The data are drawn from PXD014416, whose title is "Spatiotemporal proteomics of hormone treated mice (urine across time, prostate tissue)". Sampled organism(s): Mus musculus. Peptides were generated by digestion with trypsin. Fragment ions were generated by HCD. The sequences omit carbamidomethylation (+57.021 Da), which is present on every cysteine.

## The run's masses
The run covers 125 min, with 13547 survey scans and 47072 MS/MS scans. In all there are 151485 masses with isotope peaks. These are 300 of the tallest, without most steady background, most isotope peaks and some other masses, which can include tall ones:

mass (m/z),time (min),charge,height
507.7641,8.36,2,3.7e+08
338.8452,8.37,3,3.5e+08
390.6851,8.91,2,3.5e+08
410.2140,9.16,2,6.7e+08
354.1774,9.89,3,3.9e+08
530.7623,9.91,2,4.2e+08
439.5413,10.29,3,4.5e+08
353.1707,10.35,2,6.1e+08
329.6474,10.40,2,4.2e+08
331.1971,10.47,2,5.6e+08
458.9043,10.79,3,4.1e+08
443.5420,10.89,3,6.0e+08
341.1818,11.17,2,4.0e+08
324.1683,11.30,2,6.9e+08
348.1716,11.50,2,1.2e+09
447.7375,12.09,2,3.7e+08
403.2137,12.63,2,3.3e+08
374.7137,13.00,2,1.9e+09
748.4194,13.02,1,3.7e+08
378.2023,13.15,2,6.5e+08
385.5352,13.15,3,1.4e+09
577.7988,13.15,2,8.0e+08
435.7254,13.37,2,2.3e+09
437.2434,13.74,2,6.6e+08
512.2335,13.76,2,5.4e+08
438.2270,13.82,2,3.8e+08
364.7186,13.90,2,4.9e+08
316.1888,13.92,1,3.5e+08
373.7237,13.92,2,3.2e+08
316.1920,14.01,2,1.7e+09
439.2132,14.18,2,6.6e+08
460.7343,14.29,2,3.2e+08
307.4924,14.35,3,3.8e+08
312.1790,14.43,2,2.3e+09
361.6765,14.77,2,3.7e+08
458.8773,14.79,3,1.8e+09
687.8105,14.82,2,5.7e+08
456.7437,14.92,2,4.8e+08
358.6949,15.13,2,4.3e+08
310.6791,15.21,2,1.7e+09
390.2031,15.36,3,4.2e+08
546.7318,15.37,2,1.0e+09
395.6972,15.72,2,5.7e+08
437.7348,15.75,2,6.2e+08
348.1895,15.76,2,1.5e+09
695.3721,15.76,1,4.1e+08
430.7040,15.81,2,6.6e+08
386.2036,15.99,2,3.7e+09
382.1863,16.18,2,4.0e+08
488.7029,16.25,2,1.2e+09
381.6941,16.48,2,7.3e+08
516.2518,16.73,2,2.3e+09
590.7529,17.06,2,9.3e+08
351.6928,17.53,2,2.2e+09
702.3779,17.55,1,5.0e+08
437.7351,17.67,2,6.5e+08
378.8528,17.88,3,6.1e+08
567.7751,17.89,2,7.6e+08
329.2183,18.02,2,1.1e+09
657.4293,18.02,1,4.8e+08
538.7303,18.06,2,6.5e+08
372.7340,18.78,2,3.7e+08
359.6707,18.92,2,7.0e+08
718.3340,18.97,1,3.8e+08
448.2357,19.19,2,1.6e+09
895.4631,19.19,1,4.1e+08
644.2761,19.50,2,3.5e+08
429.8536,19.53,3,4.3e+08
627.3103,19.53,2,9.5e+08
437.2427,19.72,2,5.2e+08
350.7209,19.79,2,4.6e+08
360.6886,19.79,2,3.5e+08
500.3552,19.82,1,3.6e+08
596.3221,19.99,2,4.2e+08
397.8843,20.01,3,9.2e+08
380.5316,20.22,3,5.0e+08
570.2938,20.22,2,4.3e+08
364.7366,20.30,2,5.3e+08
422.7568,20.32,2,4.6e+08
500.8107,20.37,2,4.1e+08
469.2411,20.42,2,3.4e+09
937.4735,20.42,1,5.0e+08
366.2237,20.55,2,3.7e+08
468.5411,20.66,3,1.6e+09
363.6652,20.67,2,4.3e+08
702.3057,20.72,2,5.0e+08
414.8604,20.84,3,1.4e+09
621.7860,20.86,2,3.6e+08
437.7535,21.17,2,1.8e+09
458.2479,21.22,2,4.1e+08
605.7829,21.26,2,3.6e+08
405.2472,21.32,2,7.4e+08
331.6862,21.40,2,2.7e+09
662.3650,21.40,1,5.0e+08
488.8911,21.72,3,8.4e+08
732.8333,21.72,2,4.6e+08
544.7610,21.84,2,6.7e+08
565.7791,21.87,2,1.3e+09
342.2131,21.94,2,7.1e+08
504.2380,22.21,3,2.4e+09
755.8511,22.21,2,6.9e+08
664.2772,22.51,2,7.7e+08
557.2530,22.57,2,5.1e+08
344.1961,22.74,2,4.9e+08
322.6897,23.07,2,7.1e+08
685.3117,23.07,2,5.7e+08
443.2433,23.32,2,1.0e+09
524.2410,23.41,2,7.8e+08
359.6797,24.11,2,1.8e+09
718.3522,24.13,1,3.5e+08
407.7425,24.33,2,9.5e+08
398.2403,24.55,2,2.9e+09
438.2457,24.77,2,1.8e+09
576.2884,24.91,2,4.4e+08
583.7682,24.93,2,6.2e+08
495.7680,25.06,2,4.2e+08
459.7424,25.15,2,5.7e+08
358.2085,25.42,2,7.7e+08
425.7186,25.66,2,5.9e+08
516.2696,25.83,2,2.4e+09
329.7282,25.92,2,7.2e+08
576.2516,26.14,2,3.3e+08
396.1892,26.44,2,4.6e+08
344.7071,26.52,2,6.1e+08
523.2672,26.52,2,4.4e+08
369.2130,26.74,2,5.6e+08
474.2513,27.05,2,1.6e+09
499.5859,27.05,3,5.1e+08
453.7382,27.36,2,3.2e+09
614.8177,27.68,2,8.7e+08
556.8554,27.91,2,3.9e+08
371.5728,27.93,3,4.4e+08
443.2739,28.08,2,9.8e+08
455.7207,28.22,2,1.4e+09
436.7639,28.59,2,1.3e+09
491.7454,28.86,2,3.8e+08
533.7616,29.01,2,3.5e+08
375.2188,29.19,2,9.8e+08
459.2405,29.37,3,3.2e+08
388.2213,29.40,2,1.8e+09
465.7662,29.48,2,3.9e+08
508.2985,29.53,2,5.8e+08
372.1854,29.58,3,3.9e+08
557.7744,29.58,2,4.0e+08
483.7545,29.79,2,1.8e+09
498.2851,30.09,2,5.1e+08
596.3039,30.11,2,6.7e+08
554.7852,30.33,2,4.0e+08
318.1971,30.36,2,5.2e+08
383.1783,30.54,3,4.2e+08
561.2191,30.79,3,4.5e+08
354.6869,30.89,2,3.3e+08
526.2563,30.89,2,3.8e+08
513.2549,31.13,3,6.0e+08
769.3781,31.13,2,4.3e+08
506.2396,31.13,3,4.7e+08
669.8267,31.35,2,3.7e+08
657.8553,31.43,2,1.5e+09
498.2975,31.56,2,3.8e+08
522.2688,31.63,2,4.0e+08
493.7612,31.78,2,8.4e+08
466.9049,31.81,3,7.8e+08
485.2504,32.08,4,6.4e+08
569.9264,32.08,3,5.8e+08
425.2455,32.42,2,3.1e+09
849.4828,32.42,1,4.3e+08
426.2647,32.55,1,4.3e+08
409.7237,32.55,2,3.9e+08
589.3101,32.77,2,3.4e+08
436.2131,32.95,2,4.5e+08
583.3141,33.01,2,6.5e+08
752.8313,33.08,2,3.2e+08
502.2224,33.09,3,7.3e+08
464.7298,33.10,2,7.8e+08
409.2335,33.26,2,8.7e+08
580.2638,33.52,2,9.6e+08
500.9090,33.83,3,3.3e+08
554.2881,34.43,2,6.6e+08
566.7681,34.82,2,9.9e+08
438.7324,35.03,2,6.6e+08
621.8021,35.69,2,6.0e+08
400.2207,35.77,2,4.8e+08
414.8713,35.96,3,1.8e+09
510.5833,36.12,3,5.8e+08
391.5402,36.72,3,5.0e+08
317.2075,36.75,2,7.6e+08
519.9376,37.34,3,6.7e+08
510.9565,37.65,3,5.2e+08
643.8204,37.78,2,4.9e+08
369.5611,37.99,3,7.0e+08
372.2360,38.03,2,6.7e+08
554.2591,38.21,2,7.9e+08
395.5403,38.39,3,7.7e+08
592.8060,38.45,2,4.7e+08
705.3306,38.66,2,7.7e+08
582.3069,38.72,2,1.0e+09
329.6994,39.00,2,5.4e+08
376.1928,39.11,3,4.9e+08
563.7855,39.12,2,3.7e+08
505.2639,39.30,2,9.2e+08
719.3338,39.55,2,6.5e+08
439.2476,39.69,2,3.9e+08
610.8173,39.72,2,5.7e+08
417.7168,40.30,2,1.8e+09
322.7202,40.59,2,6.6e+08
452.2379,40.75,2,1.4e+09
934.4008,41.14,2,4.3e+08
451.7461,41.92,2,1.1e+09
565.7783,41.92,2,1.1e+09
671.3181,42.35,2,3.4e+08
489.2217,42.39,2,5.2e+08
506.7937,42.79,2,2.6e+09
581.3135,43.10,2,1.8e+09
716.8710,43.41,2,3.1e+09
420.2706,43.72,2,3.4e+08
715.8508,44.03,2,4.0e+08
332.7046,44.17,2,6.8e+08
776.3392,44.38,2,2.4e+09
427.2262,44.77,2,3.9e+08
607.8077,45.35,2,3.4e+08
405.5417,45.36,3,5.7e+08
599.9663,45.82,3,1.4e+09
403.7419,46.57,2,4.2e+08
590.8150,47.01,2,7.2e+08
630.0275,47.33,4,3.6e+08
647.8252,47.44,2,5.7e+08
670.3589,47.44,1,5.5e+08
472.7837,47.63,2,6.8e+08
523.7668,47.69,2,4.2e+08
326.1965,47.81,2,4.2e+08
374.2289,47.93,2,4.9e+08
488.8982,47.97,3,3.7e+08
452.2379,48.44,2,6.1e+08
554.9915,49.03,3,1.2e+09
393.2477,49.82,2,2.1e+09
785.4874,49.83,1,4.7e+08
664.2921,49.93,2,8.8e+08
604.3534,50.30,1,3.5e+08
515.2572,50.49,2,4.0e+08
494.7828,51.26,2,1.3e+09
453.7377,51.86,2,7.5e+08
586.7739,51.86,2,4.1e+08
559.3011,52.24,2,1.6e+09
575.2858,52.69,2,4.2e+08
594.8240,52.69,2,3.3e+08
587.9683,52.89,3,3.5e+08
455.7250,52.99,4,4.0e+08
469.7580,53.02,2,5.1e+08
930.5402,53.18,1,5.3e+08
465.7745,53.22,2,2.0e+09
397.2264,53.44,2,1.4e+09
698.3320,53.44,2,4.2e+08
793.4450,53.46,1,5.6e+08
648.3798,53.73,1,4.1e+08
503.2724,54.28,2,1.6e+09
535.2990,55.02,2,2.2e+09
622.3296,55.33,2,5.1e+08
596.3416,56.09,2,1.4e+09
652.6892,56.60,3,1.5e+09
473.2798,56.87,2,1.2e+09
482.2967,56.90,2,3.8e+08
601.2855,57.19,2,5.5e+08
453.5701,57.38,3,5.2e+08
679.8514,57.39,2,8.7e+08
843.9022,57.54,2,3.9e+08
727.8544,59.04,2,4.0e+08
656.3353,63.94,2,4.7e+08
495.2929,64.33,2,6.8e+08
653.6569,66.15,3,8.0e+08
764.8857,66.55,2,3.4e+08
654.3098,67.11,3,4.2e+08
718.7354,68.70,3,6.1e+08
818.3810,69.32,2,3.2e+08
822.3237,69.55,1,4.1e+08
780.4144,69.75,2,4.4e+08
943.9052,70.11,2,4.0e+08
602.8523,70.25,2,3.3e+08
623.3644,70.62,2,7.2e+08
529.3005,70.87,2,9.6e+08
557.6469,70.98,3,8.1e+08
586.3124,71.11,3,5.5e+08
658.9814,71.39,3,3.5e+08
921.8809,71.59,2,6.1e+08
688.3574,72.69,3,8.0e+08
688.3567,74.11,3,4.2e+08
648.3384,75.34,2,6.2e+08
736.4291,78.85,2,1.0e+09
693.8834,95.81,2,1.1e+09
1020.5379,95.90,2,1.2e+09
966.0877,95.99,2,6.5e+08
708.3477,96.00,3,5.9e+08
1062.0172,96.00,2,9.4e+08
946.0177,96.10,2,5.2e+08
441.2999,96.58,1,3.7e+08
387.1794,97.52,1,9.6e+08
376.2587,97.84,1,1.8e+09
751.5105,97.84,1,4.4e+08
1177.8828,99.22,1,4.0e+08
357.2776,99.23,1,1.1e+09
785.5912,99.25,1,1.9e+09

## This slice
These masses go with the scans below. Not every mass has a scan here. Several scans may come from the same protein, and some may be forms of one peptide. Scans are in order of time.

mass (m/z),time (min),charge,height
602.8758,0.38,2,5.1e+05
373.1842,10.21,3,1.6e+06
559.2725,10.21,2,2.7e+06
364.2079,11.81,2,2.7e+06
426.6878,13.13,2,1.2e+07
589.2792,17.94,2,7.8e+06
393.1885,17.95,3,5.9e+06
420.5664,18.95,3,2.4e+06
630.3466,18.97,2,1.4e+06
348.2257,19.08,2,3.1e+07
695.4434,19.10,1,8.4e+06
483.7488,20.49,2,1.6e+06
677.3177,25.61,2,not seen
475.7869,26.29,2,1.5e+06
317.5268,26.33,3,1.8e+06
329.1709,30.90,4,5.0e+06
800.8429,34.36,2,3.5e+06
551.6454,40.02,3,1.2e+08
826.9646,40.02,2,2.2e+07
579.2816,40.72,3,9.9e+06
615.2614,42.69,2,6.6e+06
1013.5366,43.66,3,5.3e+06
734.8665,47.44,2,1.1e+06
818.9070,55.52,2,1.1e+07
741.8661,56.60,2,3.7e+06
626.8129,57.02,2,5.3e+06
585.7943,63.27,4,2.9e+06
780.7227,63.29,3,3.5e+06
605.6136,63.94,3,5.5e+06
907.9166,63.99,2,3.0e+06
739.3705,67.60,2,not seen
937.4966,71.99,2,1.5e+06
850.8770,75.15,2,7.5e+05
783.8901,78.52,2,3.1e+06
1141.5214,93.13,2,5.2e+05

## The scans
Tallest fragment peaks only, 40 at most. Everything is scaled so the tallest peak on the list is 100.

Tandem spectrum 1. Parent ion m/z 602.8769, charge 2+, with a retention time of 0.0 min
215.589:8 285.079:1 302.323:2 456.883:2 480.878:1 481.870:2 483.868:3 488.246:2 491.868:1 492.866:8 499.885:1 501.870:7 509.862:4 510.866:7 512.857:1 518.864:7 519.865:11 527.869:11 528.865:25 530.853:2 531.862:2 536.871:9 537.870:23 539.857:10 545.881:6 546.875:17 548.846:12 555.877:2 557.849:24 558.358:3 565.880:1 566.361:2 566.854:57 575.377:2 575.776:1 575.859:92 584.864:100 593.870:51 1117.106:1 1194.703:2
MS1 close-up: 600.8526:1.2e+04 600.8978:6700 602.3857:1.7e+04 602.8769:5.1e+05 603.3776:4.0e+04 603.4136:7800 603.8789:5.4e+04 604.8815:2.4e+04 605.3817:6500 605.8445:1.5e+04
Proposed sequence: no confident match

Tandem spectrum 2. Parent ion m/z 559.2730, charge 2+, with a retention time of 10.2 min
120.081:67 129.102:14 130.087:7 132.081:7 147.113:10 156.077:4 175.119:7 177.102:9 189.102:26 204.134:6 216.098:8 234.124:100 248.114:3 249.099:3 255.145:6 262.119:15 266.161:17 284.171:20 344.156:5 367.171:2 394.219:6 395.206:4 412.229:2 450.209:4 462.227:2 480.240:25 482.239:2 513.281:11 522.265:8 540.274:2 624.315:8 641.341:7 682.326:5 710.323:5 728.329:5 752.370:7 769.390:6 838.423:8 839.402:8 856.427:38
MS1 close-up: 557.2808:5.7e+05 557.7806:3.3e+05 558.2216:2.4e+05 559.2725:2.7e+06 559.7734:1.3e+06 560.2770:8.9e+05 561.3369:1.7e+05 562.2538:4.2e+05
Proposed sequence: FNSITM[Oxidation]NFK, probability 98%
Fragment ions:
120.081 67 F immonium
129.102 14 y1-H2O
130.087 7 y1-NH3
132.081 7 unknown
147.113 10 y1
156.077 4 unknown
175.119 7 unknown
177.102 9 unknown
189.102 26 unknown
204.134 6 unknown
216.098 8 unknown
234.124 100 a2
248.114 3 unknown
249.099 3 unknown
255.145 6 unknown
262.119 15 b2
266.161 17 unknown
284.171 20 unknown
344.156 5 unknown
367.171 2 unknown
394.219 6 unknown
395.206 4 unknown
412.229 2 unknown
450.209 4 unknown
462.227 2 b4
480.240 25 unknown
482.239 2 unknown
513.281 11 unknown
522.265 8 unknown
540.274 2 unknown
624.315 8 unknown
641.341 7 unknown
682.326 5 a6
710.323 5 b6
728.329 5 unknown
752.370 7 y6-NH3
769.390 6 y6
838.423 8 y7-H2O
839.402 8 y7-NH3
856.427 38 y7

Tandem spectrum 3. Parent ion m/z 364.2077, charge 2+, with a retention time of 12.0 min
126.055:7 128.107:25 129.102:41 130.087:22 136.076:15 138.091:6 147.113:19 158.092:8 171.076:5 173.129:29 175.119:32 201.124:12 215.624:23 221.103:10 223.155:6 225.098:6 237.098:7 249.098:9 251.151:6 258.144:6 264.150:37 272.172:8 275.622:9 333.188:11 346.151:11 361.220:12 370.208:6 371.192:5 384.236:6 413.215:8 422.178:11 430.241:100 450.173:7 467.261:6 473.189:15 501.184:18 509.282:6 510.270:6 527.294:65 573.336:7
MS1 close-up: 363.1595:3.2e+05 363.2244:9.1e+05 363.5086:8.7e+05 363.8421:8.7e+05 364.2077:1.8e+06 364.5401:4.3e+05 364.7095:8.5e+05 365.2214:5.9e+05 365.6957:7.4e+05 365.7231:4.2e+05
Proposed sequence: VTPPASR, probability 90%
Fragment ions:
126.055 7 unknown
128.107 25 unknown
129.102 41 unknown
130.087 22 unknown
136.076 15 unknown
138.091 6 unknown
147.113 19 unknown
158.092 8 y1-NH3
171.076 5 unknown
173.129 29 a2
175.119 32 y1
201.124 12 b2
215.624 23 y4(2+)
221.103 10 unknown
223.155 6 unknown
225.098 6 unknown
237.098 7 unknown
249.098 9 unknown
251.151 6 unknown
258.144 6 unknown
264.150 37 y5(2+)
272.172 8 unknown
275.622 9 unknown
333.188 11 y3
346.151 11 unknown
361.220 12 unknown
370.208 6 unknown
371.192 5 unknown
384.236 6 unknown
413.215 8 y4-NH3
422.178 11 unknown
430.241 100 y4
450.173 7 unknown
467.261 6 unknown
473.189 15 unknown
501.184 18 unknown
509.282 6 y5-H2O
510.270 6 y5-NH3
527.294 65 y5
573.336 7 unknown

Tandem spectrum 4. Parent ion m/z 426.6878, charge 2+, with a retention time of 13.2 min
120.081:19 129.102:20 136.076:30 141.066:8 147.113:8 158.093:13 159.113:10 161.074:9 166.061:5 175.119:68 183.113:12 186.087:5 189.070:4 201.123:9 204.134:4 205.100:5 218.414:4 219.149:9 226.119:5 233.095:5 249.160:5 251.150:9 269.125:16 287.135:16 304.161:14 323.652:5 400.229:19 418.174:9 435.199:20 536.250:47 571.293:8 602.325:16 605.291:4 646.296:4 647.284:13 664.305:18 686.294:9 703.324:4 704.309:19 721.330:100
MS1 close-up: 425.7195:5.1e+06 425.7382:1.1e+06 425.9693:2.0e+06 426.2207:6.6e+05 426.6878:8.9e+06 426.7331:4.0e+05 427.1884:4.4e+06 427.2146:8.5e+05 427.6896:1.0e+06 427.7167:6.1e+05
Proposed sequence: MGQTMER, probability 99%
Fragment ions:
120.081 19 unknown
129.102 20 unknown
136.076 30 unknown
141.066 8 unknown
147.113 8 unknown
158.093 13 y1-NH3
159.113 10 unknown
161.074 9 a2
166.061 5 unknown
175.119 68 y1
183.113 12 unknown
186.087 5 internal GQ
189.070 4 b2
201.123 9 unknown
204.134 4 unknown
205.100 5 internal TM-CO
218.414 4 unknown
219.149 9 unknown
226.119 5 unknown
233.095 5 internal TM
249.160 5 unknown
251.150 9 unknown
269.125 16 unknown
287.135 16 y2-NH3
304.161 14 y2
323.652 5 y5-H2O(2+)
400.229 19 unknown
418.174 9 b4
435.199 20 y3
536.250 47 y4
571.293 8 unknown
602.325 16 unknown
605.291 4 unknown
646.296 4 y5-H2O
647.284 13 y5-NH3
664.305 18 y5
686.294 9 unknown
703.324 4 y6-H2O
704.309 19 y6-NH3
721.330 100 y6

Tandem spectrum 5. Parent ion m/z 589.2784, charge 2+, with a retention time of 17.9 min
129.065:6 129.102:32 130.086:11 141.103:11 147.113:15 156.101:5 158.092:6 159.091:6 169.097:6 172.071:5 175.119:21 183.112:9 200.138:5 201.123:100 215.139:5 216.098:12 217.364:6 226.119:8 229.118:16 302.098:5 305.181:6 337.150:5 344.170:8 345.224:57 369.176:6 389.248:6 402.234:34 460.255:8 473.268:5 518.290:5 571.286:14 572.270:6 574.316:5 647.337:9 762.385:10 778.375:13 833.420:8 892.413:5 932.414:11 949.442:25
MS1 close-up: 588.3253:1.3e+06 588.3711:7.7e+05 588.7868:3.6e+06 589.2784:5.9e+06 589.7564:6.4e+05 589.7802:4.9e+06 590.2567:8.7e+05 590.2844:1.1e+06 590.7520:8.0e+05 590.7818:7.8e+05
Proposed sequence: DLGNMEENKK, probability 99%
Fragment ions:
129.065 6 unknown
129.102 32 y1-H2O
130.086 11 y1-NH3
141.103 11 unknown
147.113 15 y1
156.101 5 unknown
158.092 6 unknown
159.091 6 unknown
169.097 6 unknown
172.071 5 internal GN
175.119 21 unknown
183.112 9 unknown
200.138 5 unknown
201.123 100 a2
215.139 5 unknown
216.098 12 unknown
217.364 6 unknown
226.119 8 unknown
229.118 16 b2
302.098 5 unknown
305.181 6 unknown
337.150 5 unknown
344.170 8 unknown
345.224 57 unknown
369.176 6 unknown
389.248 6 y3
402.234 34 unknown
460.255 8 unknown
473.268 5 unknown
518.290 5 y4
571.286 14 unknown
572.270 6 unknown
574.316 5 unknown
647.337 9 y5
762.385 10 unknown
778.375 13 y6
833.420 8 unknown
892.413 5 y7
932.414 11 y8-NH3
949.442 25 y8

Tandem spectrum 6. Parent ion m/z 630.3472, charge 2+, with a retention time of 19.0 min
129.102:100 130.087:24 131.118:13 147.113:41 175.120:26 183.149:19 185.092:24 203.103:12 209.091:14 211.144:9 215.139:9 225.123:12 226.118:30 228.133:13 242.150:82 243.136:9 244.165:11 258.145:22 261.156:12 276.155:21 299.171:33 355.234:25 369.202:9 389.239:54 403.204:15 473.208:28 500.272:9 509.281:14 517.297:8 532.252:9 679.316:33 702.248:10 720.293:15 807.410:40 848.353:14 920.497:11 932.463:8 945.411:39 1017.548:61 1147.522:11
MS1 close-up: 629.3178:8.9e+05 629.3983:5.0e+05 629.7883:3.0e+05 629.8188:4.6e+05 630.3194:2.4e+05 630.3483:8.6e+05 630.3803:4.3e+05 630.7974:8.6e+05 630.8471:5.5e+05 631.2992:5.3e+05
Proposed sequence: KNPIKFEGGNR, probability 99%
Fragment ions:
129.102 100 unknown
130.087 24 unknown
131.118 13 unknown
147.113 41 unknown
175.120 26 y1
183.149 19 unknown
185.092 24 unknown
203.103 12 unknown
209.091 14 unknown
211.144 9 unknown
215.139 9 unknown
225.123 12 unknown
226.118 30 b2-NH3
228.133 13 unknown
242.150 82 unknown
243.136 9 unknown
244.165 11 unknown
258.145 22 unknown
261.156 12 unknown
276.155 21 unknown
299.171 33 unknown
355.234 25 unknown
369.202 9 unknown
389.239 54 unknown
403.204 15 y4
473.208 28 unknown
500.272 9 y9-H2O(2+)
509.281 14 y9(2+)
517.297 8 unknown
532.252 9 y5
679.316 33 y6
702.248 10 unknown
720.293 15 unknown
807.410 40 y7
848.353 14 unknown
920.497 11 y8
932.463 8 unknown
945.411 39 unknown
1017.548 61 y9
1147.522 11 unknown

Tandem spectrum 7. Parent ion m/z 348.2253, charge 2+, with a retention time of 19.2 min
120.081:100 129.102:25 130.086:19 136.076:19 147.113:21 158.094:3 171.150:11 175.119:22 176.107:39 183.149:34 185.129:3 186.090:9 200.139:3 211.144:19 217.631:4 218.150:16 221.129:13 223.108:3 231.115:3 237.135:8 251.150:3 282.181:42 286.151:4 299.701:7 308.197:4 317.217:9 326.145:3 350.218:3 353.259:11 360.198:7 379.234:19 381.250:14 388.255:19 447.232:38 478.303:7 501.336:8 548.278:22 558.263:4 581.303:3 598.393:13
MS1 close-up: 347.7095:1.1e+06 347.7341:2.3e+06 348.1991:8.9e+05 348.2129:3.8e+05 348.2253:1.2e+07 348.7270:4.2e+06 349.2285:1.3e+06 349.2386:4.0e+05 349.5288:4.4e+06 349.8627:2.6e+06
Proposed sequence: PPIAVAK, probability 99%
Fragment ions:
120.081 100 unknown
129.102 25 y1-H2O
130.086 19 y1-NH3
136.076 19 unknown
147.113 21 y1
158.094 3 unknown
171.150 11 unknown
175.119 22 unknown
176.107 39 unknown
183.149 34 unknown
185.129 3 unknown
186.090 9 unknown
200.139 3 y2-H2O
211.144 19 unknown
217.631 4 unknown
218.150 16 y2
221.129 13 unknown
223.108 3 unknown
231.115 3 unknown
237.135 8 unknown
251.150 3 unknown
282.181 42 internal PIA
286.151 4 unknown
299.701 7 y6(2+)
308.197 4 b3
317.217 9 y3
326.145 3 unknown
350.218 3 unknown
353.259 11 unknown
360.198 7 unknown
379.234 19 b4
381.250 14 internal PIAV
388.255 19 y4
447.232 38 unknown
478.303 7 b5
501.336 8 y5
548.278 22 unknown
558.263 4 unknown
581.303 3 unknown
598.393 13 y6

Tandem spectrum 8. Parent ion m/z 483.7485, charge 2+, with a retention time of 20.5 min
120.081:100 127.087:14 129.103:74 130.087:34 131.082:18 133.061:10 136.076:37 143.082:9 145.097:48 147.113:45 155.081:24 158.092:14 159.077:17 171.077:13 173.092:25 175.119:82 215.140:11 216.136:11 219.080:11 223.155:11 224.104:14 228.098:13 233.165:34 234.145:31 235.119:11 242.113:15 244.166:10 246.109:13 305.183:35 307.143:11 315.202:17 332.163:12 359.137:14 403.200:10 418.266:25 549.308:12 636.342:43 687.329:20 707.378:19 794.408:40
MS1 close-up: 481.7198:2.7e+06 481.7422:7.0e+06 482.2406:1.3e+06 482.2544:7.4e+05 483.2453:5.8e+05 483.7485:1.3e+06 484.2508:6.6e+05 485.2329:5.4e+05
Proposed sequence: ATSASMLASK, probability 99%
Fragment ions:
120.081 100 unknown
127.087 14 unknown
129.103 74 y1-H2O
130.087 34 y1-NH3
131.082 18 internal SA-CO
133.061 10 unknown
136.076 37 unknown
143.082 9 unknown
145.097 48 a2
147.113 45 y1
155.081 24 b2-H2O
158.092 14 unknown
159.077 17 internal SA
171.077 13 unknown
173.092 25 b2
175.119 82 unknown
215.140 11 unknown
216.136 11 y2-H2O
219.080 11 internal SM
223.155 11 unknown
224.104 14 unknown
228.098 13 internal SAS-H2O
233.165 34 unknown
234.145 31 y2
235.119 11 unknown
242.113 15 b3-H2O
244.166 10 unknown
246.109 13 internal SAS
305.183 35 y3
307.143 11 unknown
315.202 17 unknown
332.163 12 internal SML
359.137 14 unknown
403.200 10 internal ASML
418.266 25 y4
549.308 12 y5
636.342 43 y6
687.329 20 unknown
707.378 19 y7
794.408 40 y8

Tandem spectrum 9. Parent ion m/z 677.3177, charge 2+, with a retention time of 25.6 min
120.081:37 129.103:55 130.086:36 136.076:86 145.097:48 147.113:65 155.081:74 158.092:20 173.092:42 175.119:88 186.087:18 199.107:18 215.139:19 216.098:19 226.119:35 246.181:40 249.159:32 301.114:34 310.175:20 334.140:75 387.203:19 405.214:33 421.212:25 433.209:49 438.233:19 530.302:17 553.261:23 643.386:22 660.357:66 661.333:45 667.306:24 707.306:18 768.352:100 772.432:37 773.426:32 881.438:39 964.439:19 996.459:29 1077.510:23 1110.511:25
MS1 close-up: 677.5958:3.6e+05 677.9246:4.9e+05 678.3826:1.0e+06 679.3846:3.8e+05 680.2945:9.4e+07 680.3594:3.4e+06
Proposed sequence: ATANDITNDQYK, probability 99%
Fragment ions:
120.081 37 unknown
129.103 55 y1-H2O
130.086 36 y1-NH3
136.076 86 Y immonium
145.097 48 a2
147.113 65 y1
155.081 74 b2-H2O
158.092 20 internal AN-CO
173.092 42 b2
175.119 88 unknown
186.087 18 internal AN
199.107 18 unknown
215.139 19 internal IT
216.098 19 internal TN
226.119 35 b3-H2O
246.181 40 unknown
249.159 32 unknown
301.114 34 internal AND
310.175 20 y2
334.140 75 unknown
387.203 19 unknown
405.214 33 unknown
421.212 25 y3-NH3
433.209 49 unknown
438.233 19 y3
530.302 17 unknown
553.261 23 y4
643.386 22 unknown
660.357 66 unknown
661.333 45 unknown
667.306 24 y5
707.306 18 unknown
768.352 100 y6
772.432 37 unknown
773.426 32 unknown
881.438 39 y7
964.439 19 unknown
996.459 29 y8
1077.510 23 unknown
1110.511 25 y9

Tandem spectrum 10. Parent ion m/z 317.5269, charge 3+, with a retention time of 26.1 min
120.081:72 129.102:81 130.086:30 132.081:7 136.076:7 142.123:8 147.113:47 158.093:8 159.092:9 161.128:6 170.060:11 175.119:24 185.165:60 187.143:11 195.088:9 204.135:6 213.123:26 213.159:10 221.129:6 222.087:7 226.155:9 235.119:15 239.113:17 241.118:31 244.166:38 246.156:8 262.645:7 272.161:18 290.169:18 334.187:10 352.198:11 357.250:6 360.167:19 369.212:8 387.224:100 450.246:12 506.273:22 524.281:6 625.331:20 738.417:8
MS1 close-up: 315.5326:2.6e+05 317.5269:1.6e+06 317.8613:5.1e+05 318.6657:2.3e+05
Proposed sequence: LVLTHPE[Methyl]K, probability 90%
Fragment ions:
120.081 72 unknown
129.102 81 y1-H2O
130.086 30 y1-NH3
132.081 7 unknown
136.076 7 unknown
142.123 8 unknown
147.113 47 y1
158.093 8 unknown
159.092 9 unknown
161.128 6 unknown
170.060 11 unknown
175.119 24 unknown
185.165 60 a2
187.143 11 unknown
195.088 9 unknown
204.135 6 unknown
213.123 26 internal PE[Methyl]-CO
213.159 10 b2
221.129 6 unknown
222.087 7 unknown
226.155 9 unknown
235.119 15 internal HP
239.113 17 internal TH
241.118 31 internal PE[Methyl]
244.166 38 unknown
246.156 8 unknown
262.645 7 y4(2+)
272.161 18 y2-H2O
290.169 18 y2
334.187 10 internal LTH-H2O
352.198 11 internal LTH
357.250 6 unknown
360.167 19 unknown
369.212 8 y3-H2O
387.224 100 y3
450.246 12 unknown
506.273 22 y4-H2O
524.281 6 y4
625.331 20 y5
738.417 8 y6

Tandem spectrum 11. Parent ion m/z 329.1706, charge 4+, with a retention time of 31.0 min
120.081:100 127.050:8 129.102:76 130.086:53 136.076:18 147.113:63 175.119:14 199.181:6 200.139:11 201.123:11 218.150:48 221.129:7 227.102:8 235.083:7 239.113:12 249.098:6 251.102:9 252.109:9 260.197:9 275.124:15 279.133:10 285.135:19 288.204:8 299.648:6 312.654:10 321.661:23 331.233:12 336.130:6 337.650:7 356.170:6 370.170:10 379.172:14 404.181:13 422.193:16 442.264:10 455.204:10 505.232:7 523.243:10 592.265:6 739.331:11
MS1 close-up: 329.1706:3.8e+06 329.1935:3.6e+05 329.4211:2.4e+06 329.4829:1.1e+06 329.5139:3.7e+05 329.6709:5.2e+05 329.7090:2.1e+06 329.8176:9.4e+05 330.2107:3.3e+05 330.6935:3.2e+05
Proposed sequence: FHHTFSPEIAK, probability 99%
Fragment ions:
120.081 100 F immonium
127.050 8 unknown
129.102 76 y1-H2O
130.086 53 y1-NH3
136.076 18 unknown
147.113 63 y1
175.119 14 unknown
199.181 6 unknown
200.139 11 y2-H2O
201.123 11 y2-NH3
218.150 48 y2
221.129 7 unknown
227.102 8 internal PE
235.083 7 unknown
239.113 12 internal HT
249.098 6 unknown
251.102 9 unknown
252.109 9 unknown
260.197 9 unknown
275.124 15 internal HH
279.133 10 unknown
285.135 19 b2
288.204 8 unknown
299.648 6 unknown
312.654 10 unknown
321.661 23 unknown
331.233 12 y3
336.130 6 unknown
337.650 7 unknown
356.170 6 unknown
370.170 10 b6-H2O(2+)
379.172 14 b6(2+)
404.181 13 b3-H2O
422.193 16 b3
442.264 10 y4-H2O
455.204 10 unknown
505.232 7 b4-H2O
523.243 10 b4
592.265 6 unknown
739.331 11 b6-H2O

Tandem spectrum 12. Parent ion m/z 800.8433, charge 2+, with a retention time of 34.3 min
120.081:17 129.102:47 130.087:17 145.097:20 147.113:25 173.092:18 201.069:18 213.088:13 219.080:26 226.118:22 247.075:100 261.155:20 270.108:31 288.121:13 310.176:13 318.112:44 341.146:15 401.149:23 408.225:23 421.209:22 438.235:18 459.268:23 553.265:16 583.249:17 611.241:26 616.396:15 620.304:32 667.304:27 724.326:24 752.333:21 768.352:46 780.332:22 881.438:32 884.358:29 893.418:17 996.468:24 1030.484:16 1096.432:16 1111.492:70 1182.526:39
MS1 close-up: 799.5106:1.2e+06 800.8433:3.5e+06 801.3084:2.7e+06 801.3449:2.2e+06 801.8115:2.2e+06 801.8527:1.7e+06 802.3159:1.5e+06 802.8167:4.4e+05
Compared with scan 9, the neutral mass is about 247.05 Da heavier. The peaks in common include scan 9's y1, y2, y3, y4, y5, y6, y7 and y8.
Proposed sequence: MDATAN[Deamidated]DITNDQYK, probability 99%
Fragment ions:
120.081 17 unknown
129.102 47 y1-H2O
130.087 17 y1-NH3
145.097 20 internal AT-CO
147.113 25 y1
173.092 18 internal AT
201.069 18 unknown
213.088 13 unknown
219.080 26 a2
226.118 22 unknown
247.075 100 b2
261.155 20 unknown
270.108 31 internal DAT-H2O
288.121 13 internal DAT
310.176 13 y2
318.112 44 b3
341.146 15 unknown
401.149 23 b4-H2O
408.225 23 unknown
421.209 22 y3-NH3
438.235 18 y3
459.268 23 unknown
553.265 16 y4
583.249 17 y10-NH3(2+)
611.241 26 unknown
616.396 15 unknown
620.304 32 unknown
667.304 27 y5
724.326 24 unknown
752.333 21 unknown
768.352 46 y6
780.332 22 unknown
881.438 32 y7
884.358 29 unknown
893.418 17 unknown
996.468 24 y8
1030.484 16 unknown
1096.432 16 unknown
1111.492 70 y9
1182.526 39 y10

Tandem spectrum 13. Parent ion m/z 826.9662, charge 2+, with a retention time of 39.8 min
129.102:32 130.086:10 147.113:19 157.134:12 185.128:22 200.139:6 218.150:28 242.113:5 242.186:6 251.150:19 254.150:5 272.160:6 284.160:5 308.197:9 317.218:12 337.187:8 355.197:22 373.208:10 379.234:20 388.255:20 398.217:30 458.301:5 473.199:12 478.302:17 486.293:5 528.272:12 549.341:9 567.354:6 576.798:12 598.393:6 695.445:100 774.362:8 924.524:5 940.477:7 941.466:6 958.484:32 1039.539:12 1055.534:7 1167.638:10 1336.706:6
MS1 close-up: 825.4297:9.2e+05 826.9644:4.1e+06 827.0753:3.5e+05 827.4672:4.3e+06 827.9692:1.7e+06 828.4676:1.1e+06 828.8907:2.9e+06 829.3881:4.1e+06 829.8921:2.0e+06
Relative to scan 7, this peptide measures about 957.48 Da heavier. Shared peaks include scan 7's y1, y2, y3, y4 and y6. Moved by the same mass: scan 7's b4 to 1336.706 (b13 here).
Proposed sequence: IASTLKDNDPPIAVAK, probability 99%
Fragment ions:
129.102 32 y1-H2O
130.086 10 y1-NH3
147.113 19 y1
157.134 12 a2
185.128 22 b2
200.139 6 y2-H2O
218.150 28 y2
242.113 5 unknown
242.186 6 internal LK
251.150 19 unknown
254.150 5 b3-H2O
272.160 6 b3
284.160 5 unknown
308.197 9 internal PPI
317.218 12 y3
337.187 8 unknown
355.197 22 b4-H2O
373.208 10 b4
379.234 20 internal PPIA
388.255 20 y4
398.217 30 unknown
458.301 5 unknown
473.199 12 internal KDND
478.302 17 internal PPIAV
486.293 5 b5
528.272 12 b10(2+)
549.341 9 internal PPIAVA
567.354 6 unknown
576.798 12 b11(2+)
598.393 6 y6
695.445 100 y7
774.362 8 unknown
924.524 5 unknown
940.477 7 b9-H2O
941.466 6 unknown
958.484 32 b9
1039.539 12 y10
1055.534 7 b10
1167.638 10 y11
1336.706 6 b13

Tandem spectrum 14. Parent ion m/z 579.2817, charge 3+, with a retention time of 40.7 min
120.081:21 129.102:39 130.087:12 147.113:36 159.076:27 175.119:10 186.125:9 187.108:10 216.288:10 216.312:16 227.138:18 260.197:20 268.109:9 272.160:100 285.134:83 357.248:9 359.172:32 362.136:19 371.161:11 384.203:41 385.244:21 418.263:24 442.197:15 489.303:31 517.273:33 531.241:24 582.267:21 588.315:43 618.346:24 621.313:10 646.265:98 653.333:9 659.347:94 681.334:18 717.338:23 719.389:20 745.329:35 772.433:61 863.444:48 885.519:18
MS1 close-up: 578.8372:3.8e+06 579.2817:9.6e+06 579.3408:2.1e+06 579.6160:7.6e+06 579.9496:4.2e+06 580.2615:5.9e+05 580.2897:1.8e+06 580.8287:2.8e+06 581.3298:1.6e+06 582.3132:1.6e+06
Proposed sequence: FHVM[Oxidation]DVQGSTEASAIK, probability 99%
Fragment ions:
120.081 21 F immonium
129.102 39 y1-H2O
130.087 12 y1-NH3
147.113 36 y1
159.076 27 unknown
175.119 10 unknown
186.125 9 unknown
187.108 10 unknown
216.288 10 unknown
216.312 16 unknown
227.138 18 unknown
260.197 20 y2
268.109 9 unknown
272.160 100 unknown
285.134 83 b2
357.248 9 unknown
359.172 32 unknown
362.136 19 internal VM[Oxidation]D
371.161 11 unknown
384.203 41 b3
385.244 21 unknown
418.263 24 y4
442.197 15 unknown
489.303 31 y5
517.273 33 unknown
531.241 24 b4
582.267 21 b5-CH4SO
588.315 43 unknown
618.346 24 y6
621.313 10 unknown
646.265 98 b5
653.333 9 unknown
659.347 94 unknown
681.334 18 b6-CH4SO
717.338 23 a6
719.389 20 y7
745.329 35 b6
772.433 61 unknown
863.444 48 y9
885.519 18 unknown
Looks chimeric with: TGLLIAAGGGGAAK (2+), giving 159.076 b2, 272.160 b3, 385.244 b4, 517.273 y7, 659.347 y9, 772.433 y10, 885.519 y11

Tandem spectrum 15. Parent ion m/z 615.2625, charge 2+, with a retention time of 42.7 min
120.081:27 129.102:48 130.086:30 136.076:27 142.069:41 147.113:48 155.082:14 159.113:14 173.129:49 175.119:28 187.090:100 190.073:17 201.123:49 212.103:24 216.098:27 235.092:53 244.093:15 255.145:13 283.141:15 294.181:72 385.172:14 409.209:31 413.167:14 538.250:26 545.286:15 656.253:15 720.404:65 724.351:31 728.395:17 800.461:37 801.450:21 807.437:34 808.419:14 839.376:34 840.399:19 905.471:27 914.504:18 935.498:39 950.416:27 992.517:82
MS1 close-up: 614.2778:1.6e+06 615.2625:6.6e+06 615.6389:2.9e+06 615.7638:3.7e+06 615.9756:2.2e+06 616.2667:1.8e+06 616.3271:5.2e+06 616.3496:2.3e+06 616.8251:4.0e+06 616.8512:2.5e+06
Proposed sequence: MMQDSVEDFK, probability 99%
Fragment ions:
120.081 27 F immonium
129.102 48 y1-H2O
130.086 30 y1-NH3
136.076 27 unknown
142.069 41 unknown
147.113 48 y1
155.082 14 unknown
159.113 14 unknown
173.129 49 unknown
175.119 28 unknown
187.090 100 unknown
190.073 17 unknown
201.123 49 unknown
212.103 24 unknown
216.098 27 unknown
235.092 53 a2
244.093 15 unknown
255.145 13 unknown
283.141 15 unknown
294.181 72 y2
385.172 14 unknown
409.209 31 y3
413.167 14 unknown
538.250 26 y4
545.286 15 unknown
656.253 15 unknown
720.404 65 unknown
724.351 31 y6
728.395 17 unknown
800.461 37 unknown
801.450 21 unknown
807.437 34 unknown
808.419 14 unknown
839.376 34 y7
840.399 19 unknown
905.471 27 unknown
914.504 18 unknown
935.498 39 unknown
950.416 27 y8-NH3
992.517 82 unknown

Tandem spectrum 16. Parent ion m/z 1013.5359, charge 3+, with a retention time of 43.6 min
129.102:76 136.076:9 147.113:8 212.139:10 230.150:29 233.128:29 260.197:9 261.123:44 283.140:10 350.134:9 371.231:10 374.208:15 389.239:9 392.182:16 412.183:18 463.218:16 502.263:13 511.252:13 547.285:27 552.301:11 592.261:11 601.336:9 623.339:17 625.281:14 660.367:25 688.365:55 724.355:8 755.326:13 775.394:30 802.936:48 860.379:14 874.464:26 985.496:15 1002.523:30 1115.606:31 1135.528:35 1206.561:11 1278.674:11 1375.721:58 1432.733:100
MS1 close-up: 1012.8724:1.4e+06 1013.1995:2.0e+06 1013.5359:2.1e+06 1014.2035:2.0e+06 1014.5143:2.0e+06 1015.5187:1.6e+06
Proposed sequence: not identified

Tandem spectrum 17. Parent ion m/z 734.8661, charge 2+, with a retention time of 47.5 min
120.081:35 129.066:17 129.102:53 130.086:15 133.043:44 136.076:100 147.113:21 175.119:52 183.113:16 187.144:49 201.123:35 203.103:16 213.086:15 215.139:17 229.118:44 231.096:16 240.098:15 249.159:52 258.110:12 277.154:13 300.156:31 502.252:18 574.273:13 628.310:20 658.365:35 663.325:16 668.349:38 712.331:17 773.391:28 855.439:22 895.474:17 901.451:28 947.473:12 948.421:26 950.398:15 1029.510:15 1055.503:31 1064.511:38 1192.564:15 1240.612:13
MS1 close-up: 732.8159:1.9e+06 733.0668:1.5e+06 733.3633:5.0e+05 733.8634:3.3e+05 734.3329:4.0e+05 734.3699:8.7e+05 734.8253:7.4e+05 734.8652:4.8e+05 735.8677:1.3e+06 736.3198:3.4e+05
Proposed sequence: YLQYQDAANNLR, probability 99%
Fragment ions:
120.081 35 unknown
129.066 17 unknown
129.102 53 unknown
130.086 15 unknown
133.043 44 unknown
136.076 100 Y immonium
147.113 21 unknown
175.119 52 y1
183.113 16 unknown
187.144 49 unknown
201.123 35 unknown
203.103 16 unknown
213.086 15 unknown
215.139 17 unknown
229.118 44 unknown
231.096 16 unknown
240.098 15 unknown
249.159 52 a2
258.110 12 internal DAA
277.154 13 b2
300.156 31 unknown
502.252 18 unknown
574.273 13 unknown
628.310 20 unknown
658.365 35 y6
663.325 16 unknown
668.349 38 unknown
712.331 17 unknown
773.391 28 y7
855.439 22 unknown
895.474 17 unknown
901.451 28 y8
947.473 12 unknown
948.421 26 unknown
950.398 15 unknown
1029.510 15 unknown
1055.503 31 unknown
1064.511 38 y9
1192.564 15 y10
1240.612 13 unknown

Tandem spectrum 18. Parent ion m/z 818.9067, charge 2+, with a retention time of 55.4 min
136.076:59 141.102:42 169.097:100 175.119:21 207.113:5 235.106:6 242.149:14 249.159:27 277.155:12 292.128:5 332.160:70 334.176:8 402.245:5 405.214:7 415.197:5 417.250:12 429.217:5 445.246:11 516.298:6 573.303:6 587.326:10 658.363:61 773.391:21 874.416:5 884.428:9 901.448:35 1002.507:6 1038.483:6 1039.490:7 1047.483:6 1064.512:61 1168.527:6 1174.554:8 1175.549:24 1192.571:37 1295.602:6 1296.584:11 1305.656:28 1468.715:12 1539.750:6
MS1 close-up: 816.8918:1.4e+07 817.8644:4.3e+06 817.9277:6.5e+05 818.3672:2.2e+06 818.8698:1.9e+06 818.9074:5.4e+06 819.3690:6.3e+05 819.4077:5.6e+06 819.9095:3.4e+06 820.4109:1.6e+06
Against scan 17, the neutral mass is about 168.08 Da heavier. The peaks in common include that scan's y1, y6, y7, y8, y9 and y10. Shifted by that mass: scan 17's b2 to 445.246 (b4 here).
Proposed sequence: PAYLQYQDAANNLR, probability 99%
Fragment ions:
136.076 59 Y immonium
141.102 42 a2
169.097 100 b2
175.119 21 y1
207.113 5 internal AY-CO
235.106 6 internal AY
242.149 14 internal LQ
249.159 27 internal YL-CO
277.155 12 internal YL
292.128 5 internal QY
332.160 70 b3
334.176 8 unknown
402.245 5 y3
405.214 7 internal YLQ
415.197 5 unknown
417.250 12 a4
429.217 5 unknown
445.246 11 b4
516.298 6 unknown
573.303 6 b5
587.326 10 y5
658.363 61 y6
773.391 21 y7
874.416 5 unknown
884.428 9 y8-NH3
901.448 35 y8
1002.507 6 unknown
1038.483 6 unknown
1039.490 7 unknown
1047.483 6 y9-NH3
1064.512 61 y9
1168.527 6 unknown
1174.554 8 y10-H2O
1175.549 24 y10-NH3
1192.571 37 y10
1295.602 6 unknown
1296.584 11 unknown
1305.656 28 y11
1468.715 12 y12
1539.750 6 y13

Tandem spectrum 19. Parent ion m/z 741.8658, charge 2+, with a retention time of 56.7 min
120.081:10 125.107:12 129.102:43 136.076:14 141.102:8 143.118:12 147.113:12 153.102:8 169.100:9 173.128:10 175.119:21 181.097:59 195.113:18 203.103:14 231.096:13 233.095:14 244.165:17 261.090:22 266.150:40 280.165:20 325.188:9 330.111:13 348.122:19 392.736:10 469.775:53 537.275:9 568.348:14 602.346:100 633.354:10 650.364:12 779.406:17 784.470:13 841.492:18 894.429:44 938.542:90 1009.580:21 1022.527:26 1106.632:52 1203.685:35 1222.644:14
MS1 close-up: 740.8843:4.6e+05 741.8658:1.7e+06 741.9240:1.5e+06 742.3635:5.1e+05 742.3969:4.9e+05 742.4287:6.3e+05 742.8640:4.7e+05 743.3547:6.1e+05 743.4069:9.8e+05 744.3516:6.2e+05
Proposed sequence: MESLKDEINFTR, probability 99%
Fragment ions:
120.081 10 F immonium
125.107 12 unknown
129.102 43 unknown
136.076 14 unknown
141.102 8 unknown
143.118 12 unknown
147.113 12 unknown
153.102 8 unknown
169.100 9 unknown
173.128 10 unknown
175.119 21 y1
181.097 59 unknown
195.113 18 unknown
203.103 14 unknown
231.096 13 unknown
233.095 14 a2
244.165 17 unknown
261.090 22 b2
266.150 40 unknown
280.165 20 unknown
325.188 9 unknown
330.111 13 b3-H2O
348.122 19 b3
392.736 10 unknown
469.775 53 unknown
537.275 9 y4
568.348 14 unknown
602.346 100 unknown
633.354 10 unknown
650.364 12 y5
779.406 17 y6
784.470 13 unknown
841.492 18 unknown
894.429 44 y7
938.542 90 unknown
1009.580 21 unknown
1022.527 26 y8
1106.632 52 unknown
1203.685 35 unknown
1222.644 14 y10

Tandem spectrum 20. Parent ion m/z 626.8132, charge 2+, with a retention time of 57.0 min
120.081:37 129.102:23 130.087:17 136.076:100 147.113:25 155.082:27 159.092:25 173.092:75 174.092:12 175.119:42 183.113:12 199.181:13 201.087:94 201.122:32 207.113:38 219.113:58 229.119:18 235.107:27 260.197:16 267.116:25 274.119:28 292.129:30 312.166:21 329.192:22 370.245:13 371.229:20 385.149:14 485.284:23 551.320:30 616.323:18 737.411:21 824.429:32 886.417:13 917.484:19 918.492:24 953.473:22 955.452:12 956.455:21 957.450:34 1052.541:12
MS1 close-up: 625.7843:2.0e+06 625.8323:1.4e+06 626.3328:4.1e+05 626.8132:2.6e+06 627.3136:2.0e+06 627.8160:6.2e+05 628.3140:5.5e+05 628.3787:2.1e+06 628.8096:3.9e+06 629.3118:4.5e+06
Proposed sequence: AEVESWYQIK, probability 99%
Fragment ions:
120.081 37 unknown
129.102 23 y1-H2O
130.087 17 y1-NH3
136.076 100 Y immonium
147.113 25 y1
155.082 27 unknown
159.092 25 W immonium
173.092 75 a2
174.092 12 unknown
175.119 42 unknown
183.113 12 unknown
199.181 13 unknown
201.087 94 b2
201.122 32 internal EV-CO
207.113 38 unknown
219.113 58 unknown
229.119 18 internal EV
235.107 27 unknown
260.197 16 y2
267.116 25 unknown
274.119 28 internal SW
292.129 30 internal YQ
312.166 21 unknown
329.192 22 unknown
370.245 13 y3-H2O
371.229 20 y3-NH3
385.149 14 unknown
485.284 23 unknown
551.320 30 y4
616.323 18 unknown
737.411 21 unknown
824.429 32 y6
886.417 13 unknown
917.484 19 unknown
918.492 24 unknown
953.473 22 y7
955.452 12 unknown
956.455 21 unknown
957.450 34 unknown
1052.541 12 y8

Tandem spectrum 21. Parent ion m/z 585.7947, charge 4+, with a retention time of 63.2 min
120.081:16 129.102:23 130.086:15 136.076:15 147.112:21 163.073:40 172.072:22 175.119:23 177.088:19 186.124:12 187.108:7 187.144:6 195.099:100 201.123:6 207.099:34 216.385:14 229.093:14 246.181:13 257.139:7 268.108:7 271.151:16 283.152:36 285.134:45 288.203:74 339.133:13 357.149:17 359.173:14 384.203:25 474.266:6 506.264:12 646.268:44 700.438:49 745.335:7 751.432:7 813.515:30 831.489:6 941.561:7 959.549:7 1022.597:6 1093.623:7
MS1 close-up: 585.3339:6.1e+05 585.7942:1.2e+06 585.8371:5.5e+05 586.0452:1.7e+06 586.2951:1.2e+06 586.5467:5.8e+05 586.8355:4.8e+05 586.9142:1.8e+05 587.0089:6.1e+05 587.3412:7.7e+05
Relative to scan 14, this peptide measures about 604.33 Da heavier. Shared peaks include scan 14's b2, b3, b5, b6 and y1. Shifted by that mass: that scan's y4 to 1022.597 (y9 here), y5 to 1093.623 (y10 here).
Proposed sequence: FHVM[Oxidation]DVQGSTEASAIKDYVVK, probability 90%
Fragment ions:
120.081 16 F immonium
129.102 23 y1-H2O
130.086 15 y1-NH3
136.076 15 Y immonium
147.112 21 y1
163.073 40 unknown
172.072 22 unknown
175.119 23 unknown
177.088 19 unknown
186.124 12 unknown
187.108 7 unknown
187.144 6 unknown
195.099 100 unknown
201.123 6 unknown
207.099 34 unknown
216.385 14 unknown
229.093 14 unknown
246.181 13 y2
257.139 7 a2
268.108 7 unknown
271.151 16 unknown
283.152 36 unknown
285.134 45 b2
288.203 74 unknown
339.133 13 unknown
357.149 17 unknown
359.173 14 unknown
384.203 25 b3
474.266 6 unknown
506.264 12 internal KDYV
646.268 44 b5
700.438 49 unknown
745.335 7 b6
751.432 7 y6
813.515 30 unknown
831.489 6 unknown
941.561 7 unknown
959.549 7 unknown
1022.597 6 y9
1093.623 7 y10
Looks chimeric with: NGGQILIADLR (2+), giving 172.072 b2, 175.119 y1, 229.093 b3, 288.203 y2, 357.149 b4, 474.266 y4, 700.438 y6, 813.515 y7

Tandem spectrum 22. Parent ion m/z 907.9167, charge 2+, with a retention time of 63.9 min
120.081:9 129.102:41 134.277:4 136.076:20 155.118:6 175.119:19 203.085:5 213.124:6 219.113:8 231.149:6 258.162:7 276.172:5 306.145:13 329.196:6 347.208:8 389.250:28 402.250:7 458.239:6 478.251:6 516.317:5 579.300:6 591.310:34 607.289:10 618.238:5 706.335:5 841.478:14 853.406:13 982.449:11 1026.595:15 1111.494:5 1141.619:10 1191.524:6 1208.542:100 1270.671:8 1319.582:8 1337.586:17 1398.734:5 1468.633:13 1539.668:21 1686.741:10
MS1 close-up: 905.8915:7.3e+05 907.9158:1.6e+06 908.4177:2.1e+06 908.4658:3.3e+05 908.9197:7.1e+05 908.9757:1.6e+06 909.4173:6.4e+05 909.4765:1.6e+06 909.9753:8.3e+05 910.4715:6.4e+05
Proposed sequence: KFAMEPEEFDSDTLR, probability 99%
Fragment ions:
120.081 9 F immonium
129.102 41 unknown
134.277 4 unknown
136.076 20 unknown
155.118 6 unknown
175.119 19 y1
203.085 5 internal AM
213.124 6 unknown
219.113 8 internal FA
231.149 6 unknown
258.162 7 b2-H2O
276.172 5 b2
306.145 13 unknown
329.196 6 b3-H2O
347.208 8 b3
389.250 28 y3
402.250 7 unknown
458.239 6 unknown
478.251 6 b4
516.317 5 unknown
579.300 6 a5
591.310 34 y5
607.289 10 b5
618.238 5 internal PEEFD
706.335 5 y6
841.478 14 unknown
853.406 13 y7
982.449 11 y8
1026.595 15 unknown
1111.494 5 y9
1141.619 10 unknown
1191.524 6 y10-NH3
1208.542 100 y10
1270.671 8 unknown
1319.582 8 y11-H2O
1337.586 17 y11
1398.734 5 unknown
1468.633 13 y12
1539.668 21 y13
1686.741 10 y14

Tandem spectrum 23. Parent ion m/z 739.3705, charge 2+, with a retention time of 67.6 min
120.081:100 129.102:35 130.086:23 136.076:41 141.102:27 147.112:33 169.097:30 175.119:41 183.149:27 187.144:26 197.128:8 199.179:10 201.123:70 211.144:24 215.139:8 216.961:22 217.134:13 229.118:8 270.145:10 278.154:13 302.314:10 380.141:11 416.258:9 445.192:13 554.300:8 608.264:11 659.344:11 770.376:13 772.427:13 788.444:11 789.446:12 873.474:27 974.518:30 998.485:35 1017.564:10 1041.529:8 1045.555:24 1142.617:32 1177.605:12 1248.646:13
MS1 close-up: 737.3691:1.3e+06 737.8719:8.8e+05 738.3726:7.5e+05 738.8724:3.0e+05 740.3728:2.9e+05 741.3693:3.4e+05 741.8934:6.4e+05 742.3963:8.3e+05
Proposed sequence: MGFPATTLQDIQR, probability 90%
Fragment ions:
120.081 100 F immonium
129.102 35 unknown
130.086 23 unknown
136.076 41 unknown
141.102 27 unknown
147.112 33 unknown
169.097 30 unknown
175.119 41 y1
183.149 27 unknown
187.144 26 unknown
197.128 8 unknown
199.179 10 unknown
201.123 70 unknown
211.144 24 unknown
215.139 8 unknown
216.961 22 unknown
217.134 13 unknown
229.118 8 unknown
270.145 10 internal PAT
278.154 13 unknown
302.314 10 unknown
380.141 11 unknown
416.258 9 y3
445.192 13 unknown
554.300 8 unknown
608.264 11 unknown
659.344 11 y5
770.376 13 unknown
772.427 13 y6
788.444 11 unknown
789.446 12 unknown
873.474 27 y7
974.518 30 y8
998.485 35 unknown
1017.564 10 unknown
1041.529 8 unknown
1045.555 24 y9
1142.617 32 y10
1177.605 12 unknown
1248.646 13 unknown

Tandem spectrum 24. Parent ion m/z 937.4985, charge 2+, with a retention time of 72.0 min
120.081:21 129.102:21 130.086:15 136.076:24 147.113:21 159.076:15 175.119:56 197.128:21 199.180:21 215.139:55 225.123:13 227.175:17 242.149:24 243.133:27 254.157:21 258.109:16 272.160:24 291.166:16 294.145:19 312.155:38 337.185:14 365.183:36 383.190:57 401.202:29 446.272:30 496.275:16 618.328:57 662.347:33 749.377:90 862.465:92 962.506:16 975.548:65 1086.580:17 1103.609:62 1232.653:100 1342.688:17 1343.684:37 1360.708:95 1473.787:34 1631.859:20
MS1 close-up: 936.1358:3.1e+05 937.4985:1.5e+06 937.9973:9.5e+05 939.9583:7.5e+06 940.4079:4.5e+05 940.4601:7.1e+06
Proposed sequence: EISALQEQLLSSEATVR, probability 99%
Fragment ions:
120.081 21 unknown
129.102 21 unknown
130.086 15 unknown
136.076 24 unknown
147.113 21 unknown
159.076 15 internal SA
175.119 56 y1
197.128 21 unknown
199.180 21 internal LL-CO
215.139 55 a2
225.123 13 b2-H2O
227.175 17 internal LL
242.149 24 internal LQ
243.133 27 b2
254.157 21 unknown
258.109 16 internal QE
272.160 24 internal ISA
291.166 16 unknown
294.145 19 unknown
312.155 38 b3-H2O
337.185 14 unknown
365.183 36 unknown
383.190 57 b4-H2O
401.202 29 b4
446.272 30 y4
496.275 16 b5-H2O
618.328 57 unknown
662.347 33 y6
749.377 90 y7
862.465 92 y8
962.506 16 unknown
975.548 65 y9
1086.580 17 y10-NH3
1103.609 62 y10
1232.653 100 y11
1342.688 17 y12-H2O
1343.684 37 y12-NH3
1360.708 95 y12
1473.787 34 y13
1631.859 20 y15

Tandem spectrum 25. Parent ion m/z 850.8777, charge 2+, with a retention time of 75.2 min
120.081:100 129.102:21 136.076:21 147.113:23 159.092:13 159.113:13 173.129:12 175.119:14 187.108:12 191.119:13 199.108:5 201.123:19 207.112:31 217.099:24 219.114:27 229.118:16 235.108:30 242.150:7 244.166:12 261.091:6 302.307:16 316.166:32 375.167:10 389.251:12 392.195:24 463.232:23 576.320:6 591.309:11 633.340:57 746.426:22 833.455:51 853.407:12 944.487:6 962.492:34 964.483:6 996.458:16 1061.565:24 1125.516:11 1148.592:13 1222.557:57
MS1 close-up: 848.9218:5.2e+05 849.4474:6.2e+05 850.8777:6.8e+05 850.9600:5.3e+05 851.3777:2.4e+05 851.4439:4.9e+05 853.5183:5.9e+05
Compared with scan 22, this peptide measures about 114.08 Da lighter. Shared peaks include scan 22's y1, y3, y5 and y7.
Proposed sequence: FAMEPEE[Methyl]FDSDTLR, probability 85%
Fragment ions:
120.081 100 F immonium
129.102 21 unknown
136.076 21 unknown
147.113 23 unknown
159.092 13 unknown
159.113 13 unknown
173.129 12 unknown
175.119 14 y1
187.108 12 unknown
191.119 13 a2
199.108 5 unknown
201.123 19 unknown
207.112 31 unknown
217.099 24 unknown
219.114 27 b2
229.118 16 unknown
235.108 30 unknown
242.150 7 unknown
244.166 12 unknown
261.091 6 unknown
302.307 16 unknown
316.166 32 unknown
375.167 10 unknown
389.251 12 y3
392.195 24 unknown
463.232 23 unknown
576.320 6 unknown
591.309 11 y5
633.340 57 unknown
746.426 22 unknown
833.455 51 unknown
853.407 12 y7
944.487 6 unknown
962.492 34 unknown
964.483 6 unknown
996.458 16 y8
1061.565 24 unknown
1125.516 11 y9
1148.592 13 unknown
1222.557 57 y10

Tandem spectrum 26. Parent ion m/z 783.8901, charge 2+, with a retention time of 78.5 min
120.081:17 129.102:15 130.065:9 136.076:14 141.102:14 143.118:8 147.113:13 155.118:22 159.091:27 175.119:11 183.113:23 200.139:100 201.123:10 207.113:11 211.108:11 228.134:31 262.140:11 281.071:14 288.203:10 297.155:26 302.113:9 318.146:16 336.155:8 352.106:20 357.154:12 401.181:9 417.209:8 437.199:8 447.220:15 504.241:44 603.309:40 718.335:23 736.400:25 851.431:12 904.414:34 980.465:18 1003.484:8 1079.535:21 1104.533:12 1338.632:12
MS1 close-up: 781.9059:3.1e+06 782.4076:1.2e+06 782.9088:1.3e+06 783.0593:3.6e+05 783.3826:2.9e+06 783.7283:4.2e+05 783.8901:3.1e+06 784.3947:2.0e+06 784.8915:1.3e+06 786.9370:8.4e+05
Proposed sequence: WSTLVEDYGVELR, probability 95%
Fragment ions:
120.081 17 unknown
129.102 15 unknown
130.065 9 unknown
136.076 14 Y immonium
141.102 14 unknown
143.118 8 unknown
147.113 13 unknown
155.118 22 unknown
159.091 27 W immonium
175.119 11 y1
183.113 23 unknown
200.139 100 unknown
201.123 10 unknown
207.113 11 unknown
211.108 11 unknown
228.134 31 unknown
262.140 11 unknown
281.071 14 unknown
288.203 10 y2
297.155 26 unknown
302.113 9 unknown
318.146 16 unknown
336.155 8 unknown
352.106 20 unknown
357.154 12 b3-H2O
401.181 9 unknown
417.209 8 y7-H2O(2+)
437.199 8 unknown
447.220 15 unknown
504.241 44 unknown
603.309 40 unknown
718.335 23 unknown
736.400 25 y6
851.431 12 y7
904.414 34 unknown
980.465 18 y8
1003.484 8 unknown
1079.535 21 y9
1104.533 12 unknown
1338.632 12 unknown
Looks chimeric with: NISFTVWDVGGQDK (2+), giving 147.113 y1, 228.134 b2, 262.140 y2, 447.220 y4, 504.241 y5, 603.309 y6, 718.335 y7, 904.414 y8, 1003.484 y9, 1104.533 y10, 1338.632 y12

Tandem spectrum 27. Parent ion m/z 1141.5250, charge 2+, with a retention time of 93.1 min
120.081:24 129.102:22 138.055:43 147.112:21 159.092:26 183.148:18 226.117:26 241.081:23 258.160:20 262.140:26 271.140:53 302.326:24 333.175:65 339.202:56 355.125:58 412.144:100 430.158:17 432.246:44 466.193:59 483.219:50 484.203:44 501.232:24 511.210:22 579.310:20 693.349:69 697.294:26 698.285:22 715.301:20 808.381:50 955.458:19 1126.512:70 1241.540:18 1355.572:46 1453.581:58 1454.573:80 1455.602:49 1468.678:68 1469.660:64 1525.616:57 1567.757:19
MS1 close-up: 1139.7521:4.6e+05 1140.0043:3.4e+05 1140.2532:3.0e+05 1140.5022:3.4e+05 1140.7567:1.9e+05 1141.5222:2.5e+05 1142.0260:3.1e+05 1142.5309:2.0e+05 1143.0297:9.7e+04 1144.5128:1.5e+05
Proposed sequence: EENGVWVLNDGNFDNFVADK, probability 99%
Fragment ions:
120.081 24 F immonium
129.102 22 y1-H2O
138.055 43 unknown
147.112 21 y1
159.092 26 W immonium
183.148 18 unknown
226.117 26 unknown
241.081 23 b2-H2O
258.160 20 unknown
262.140 26 y2
271.140 53 internal NGV
302.326 24 unknown
333.175 65 y3
339.202 56 unknown
355.125 58 b3-H2O
412.144 100 b4-H2O
430.158 17 b4
432.246 44 y4
466.193 59 unknown
483.219 50 unknown
484.203 44 unknown
501.232 24 unknown
511.210 22 b5-H2O
579.310 20 y5
693.349 69 y6
697.294 26 b6-H2O
698.285 22 b6-NH3
715.301 20 b6
808.381 50 y7
955.458 19 y8
1126.512 70 y10
1241.540 18 y11
1355.572 46 y12
1453.581 58 unknown
1454.573 80 unknown
1455.602 49 unknown
1468.678 68 y13
1469.660 64 unknown
1525.616 57 unknown
1567.757 19 y14

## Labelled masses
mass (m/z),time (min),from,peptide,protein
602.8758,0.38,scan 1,no label,-
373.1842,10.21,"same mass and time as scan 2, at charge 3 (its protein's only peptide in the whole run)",FNSITM[Oxidation]NFK,Tmc1 (rests on one peptide)
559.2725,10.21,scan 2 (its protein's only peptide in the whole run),FNSITM[Oxidation]NFK,Tmc1 (rests on one peptide)
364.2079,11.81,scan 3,VTPPASR,Chchd2
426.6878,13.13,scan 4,MGQTMER,Hnrnpm
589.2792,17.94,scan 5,DLGNMEENKK,Alcam
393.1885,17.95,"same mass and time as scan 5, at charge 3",DLGNMEENKK,Alcam
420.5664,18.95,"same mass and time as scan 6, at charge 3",KNPIKFEGGNR,Pdia4
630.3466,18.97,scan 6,KNPIKFEGGNR,Pdia4
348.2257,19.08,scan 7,PPIAVAK,Pdia4
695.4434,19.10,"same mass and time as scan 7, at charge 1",PPIAVAK,Pdia4
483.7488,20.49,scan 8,ATSASMLASK,Pdia4
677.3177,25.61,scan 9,ATANDITNDQYK,Pdia4
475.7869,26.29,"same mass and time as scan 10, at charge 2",LVLTHPE[Methyl]K,Pdia4
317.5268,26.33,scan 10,LVLTHPE[Methyl]K,Pdia4
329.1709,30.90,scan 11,FHHTFSPEIAK,Pdia4
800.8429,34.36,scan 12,MDATAN[Deamidated]DITNDQYK,Pdia4
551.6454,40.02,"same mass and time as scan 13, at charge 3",IASTLKDNDPPIAVAK,Pdia4
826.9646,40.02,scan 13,IASTLKDNDPPIAVAK,Pdia4
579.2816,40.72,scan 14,FHVM[Oxidation]DVQGSTEASAIK,Pdia4
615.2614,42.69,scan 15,MMQDSVEDFK,"Krt4 (or a close relative), a contaminant"
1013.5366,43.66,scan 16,no label,-
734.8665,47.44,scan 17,YLQYQDAANNLR,Pdia4
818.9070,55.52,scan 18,PAYLQYQDAANNLR,Pdia4
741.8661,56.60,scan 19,MESLKDEINFTR,"Krt4 (or a close relative), a contaminant"
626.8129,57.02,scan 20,AEVESWYQIK,"Krt4 (or a close relative), a contaminant"
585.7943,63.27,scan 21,FHVM[Oxidation]DVQGSTEASAIKDYVVK,Pdia4
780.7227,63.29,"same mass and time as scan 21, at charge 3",FHVM[Oxidation]DVQGSTEASAIKDYVVK,Pdia4
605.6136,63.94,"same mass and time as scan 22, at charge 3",KFAMEPEEFDSDTLR,Pdia4
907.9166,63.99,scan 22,KFAMEPEEFDSDTLR,Pdia4
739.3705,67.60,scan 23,MGFPATTLQDIQR,Cog4
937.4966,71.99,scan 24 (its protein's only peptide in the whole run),EISALQEQLLSSEATVR,Vmac (rests on one peptide)
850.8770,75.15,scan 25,FAMEPEE[Methyl]FDSDTLR,Pdia4
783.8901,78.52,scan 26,WSTLVEDYGVELR,Psmd12
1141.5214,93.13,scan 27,EENGVWVLNDGNFDNFVADK,Pdia4

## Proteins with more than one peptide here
- Scans 6, 7, 8, 9, 10, 11, 12, 13, 14, 17, 18, 21, 22, 25 and 27: 15 peptides of Protein disulfide-isomerase A4 (Pdia4, P08003). These scans cover residues 53-72, 97-112, 115-124, 311-324, 329-339, 348-355, 364-384, 478-492, 576-589 and 605-615 of its 638 residues.
- Scans 15, 19 and 20: 3 peptides of Keratin, type II cytoskeletal 4 (Krt4, P07744), a common contaminant. These scans cover residues 224-233, 271-282 and 333-342 of its 525 residues.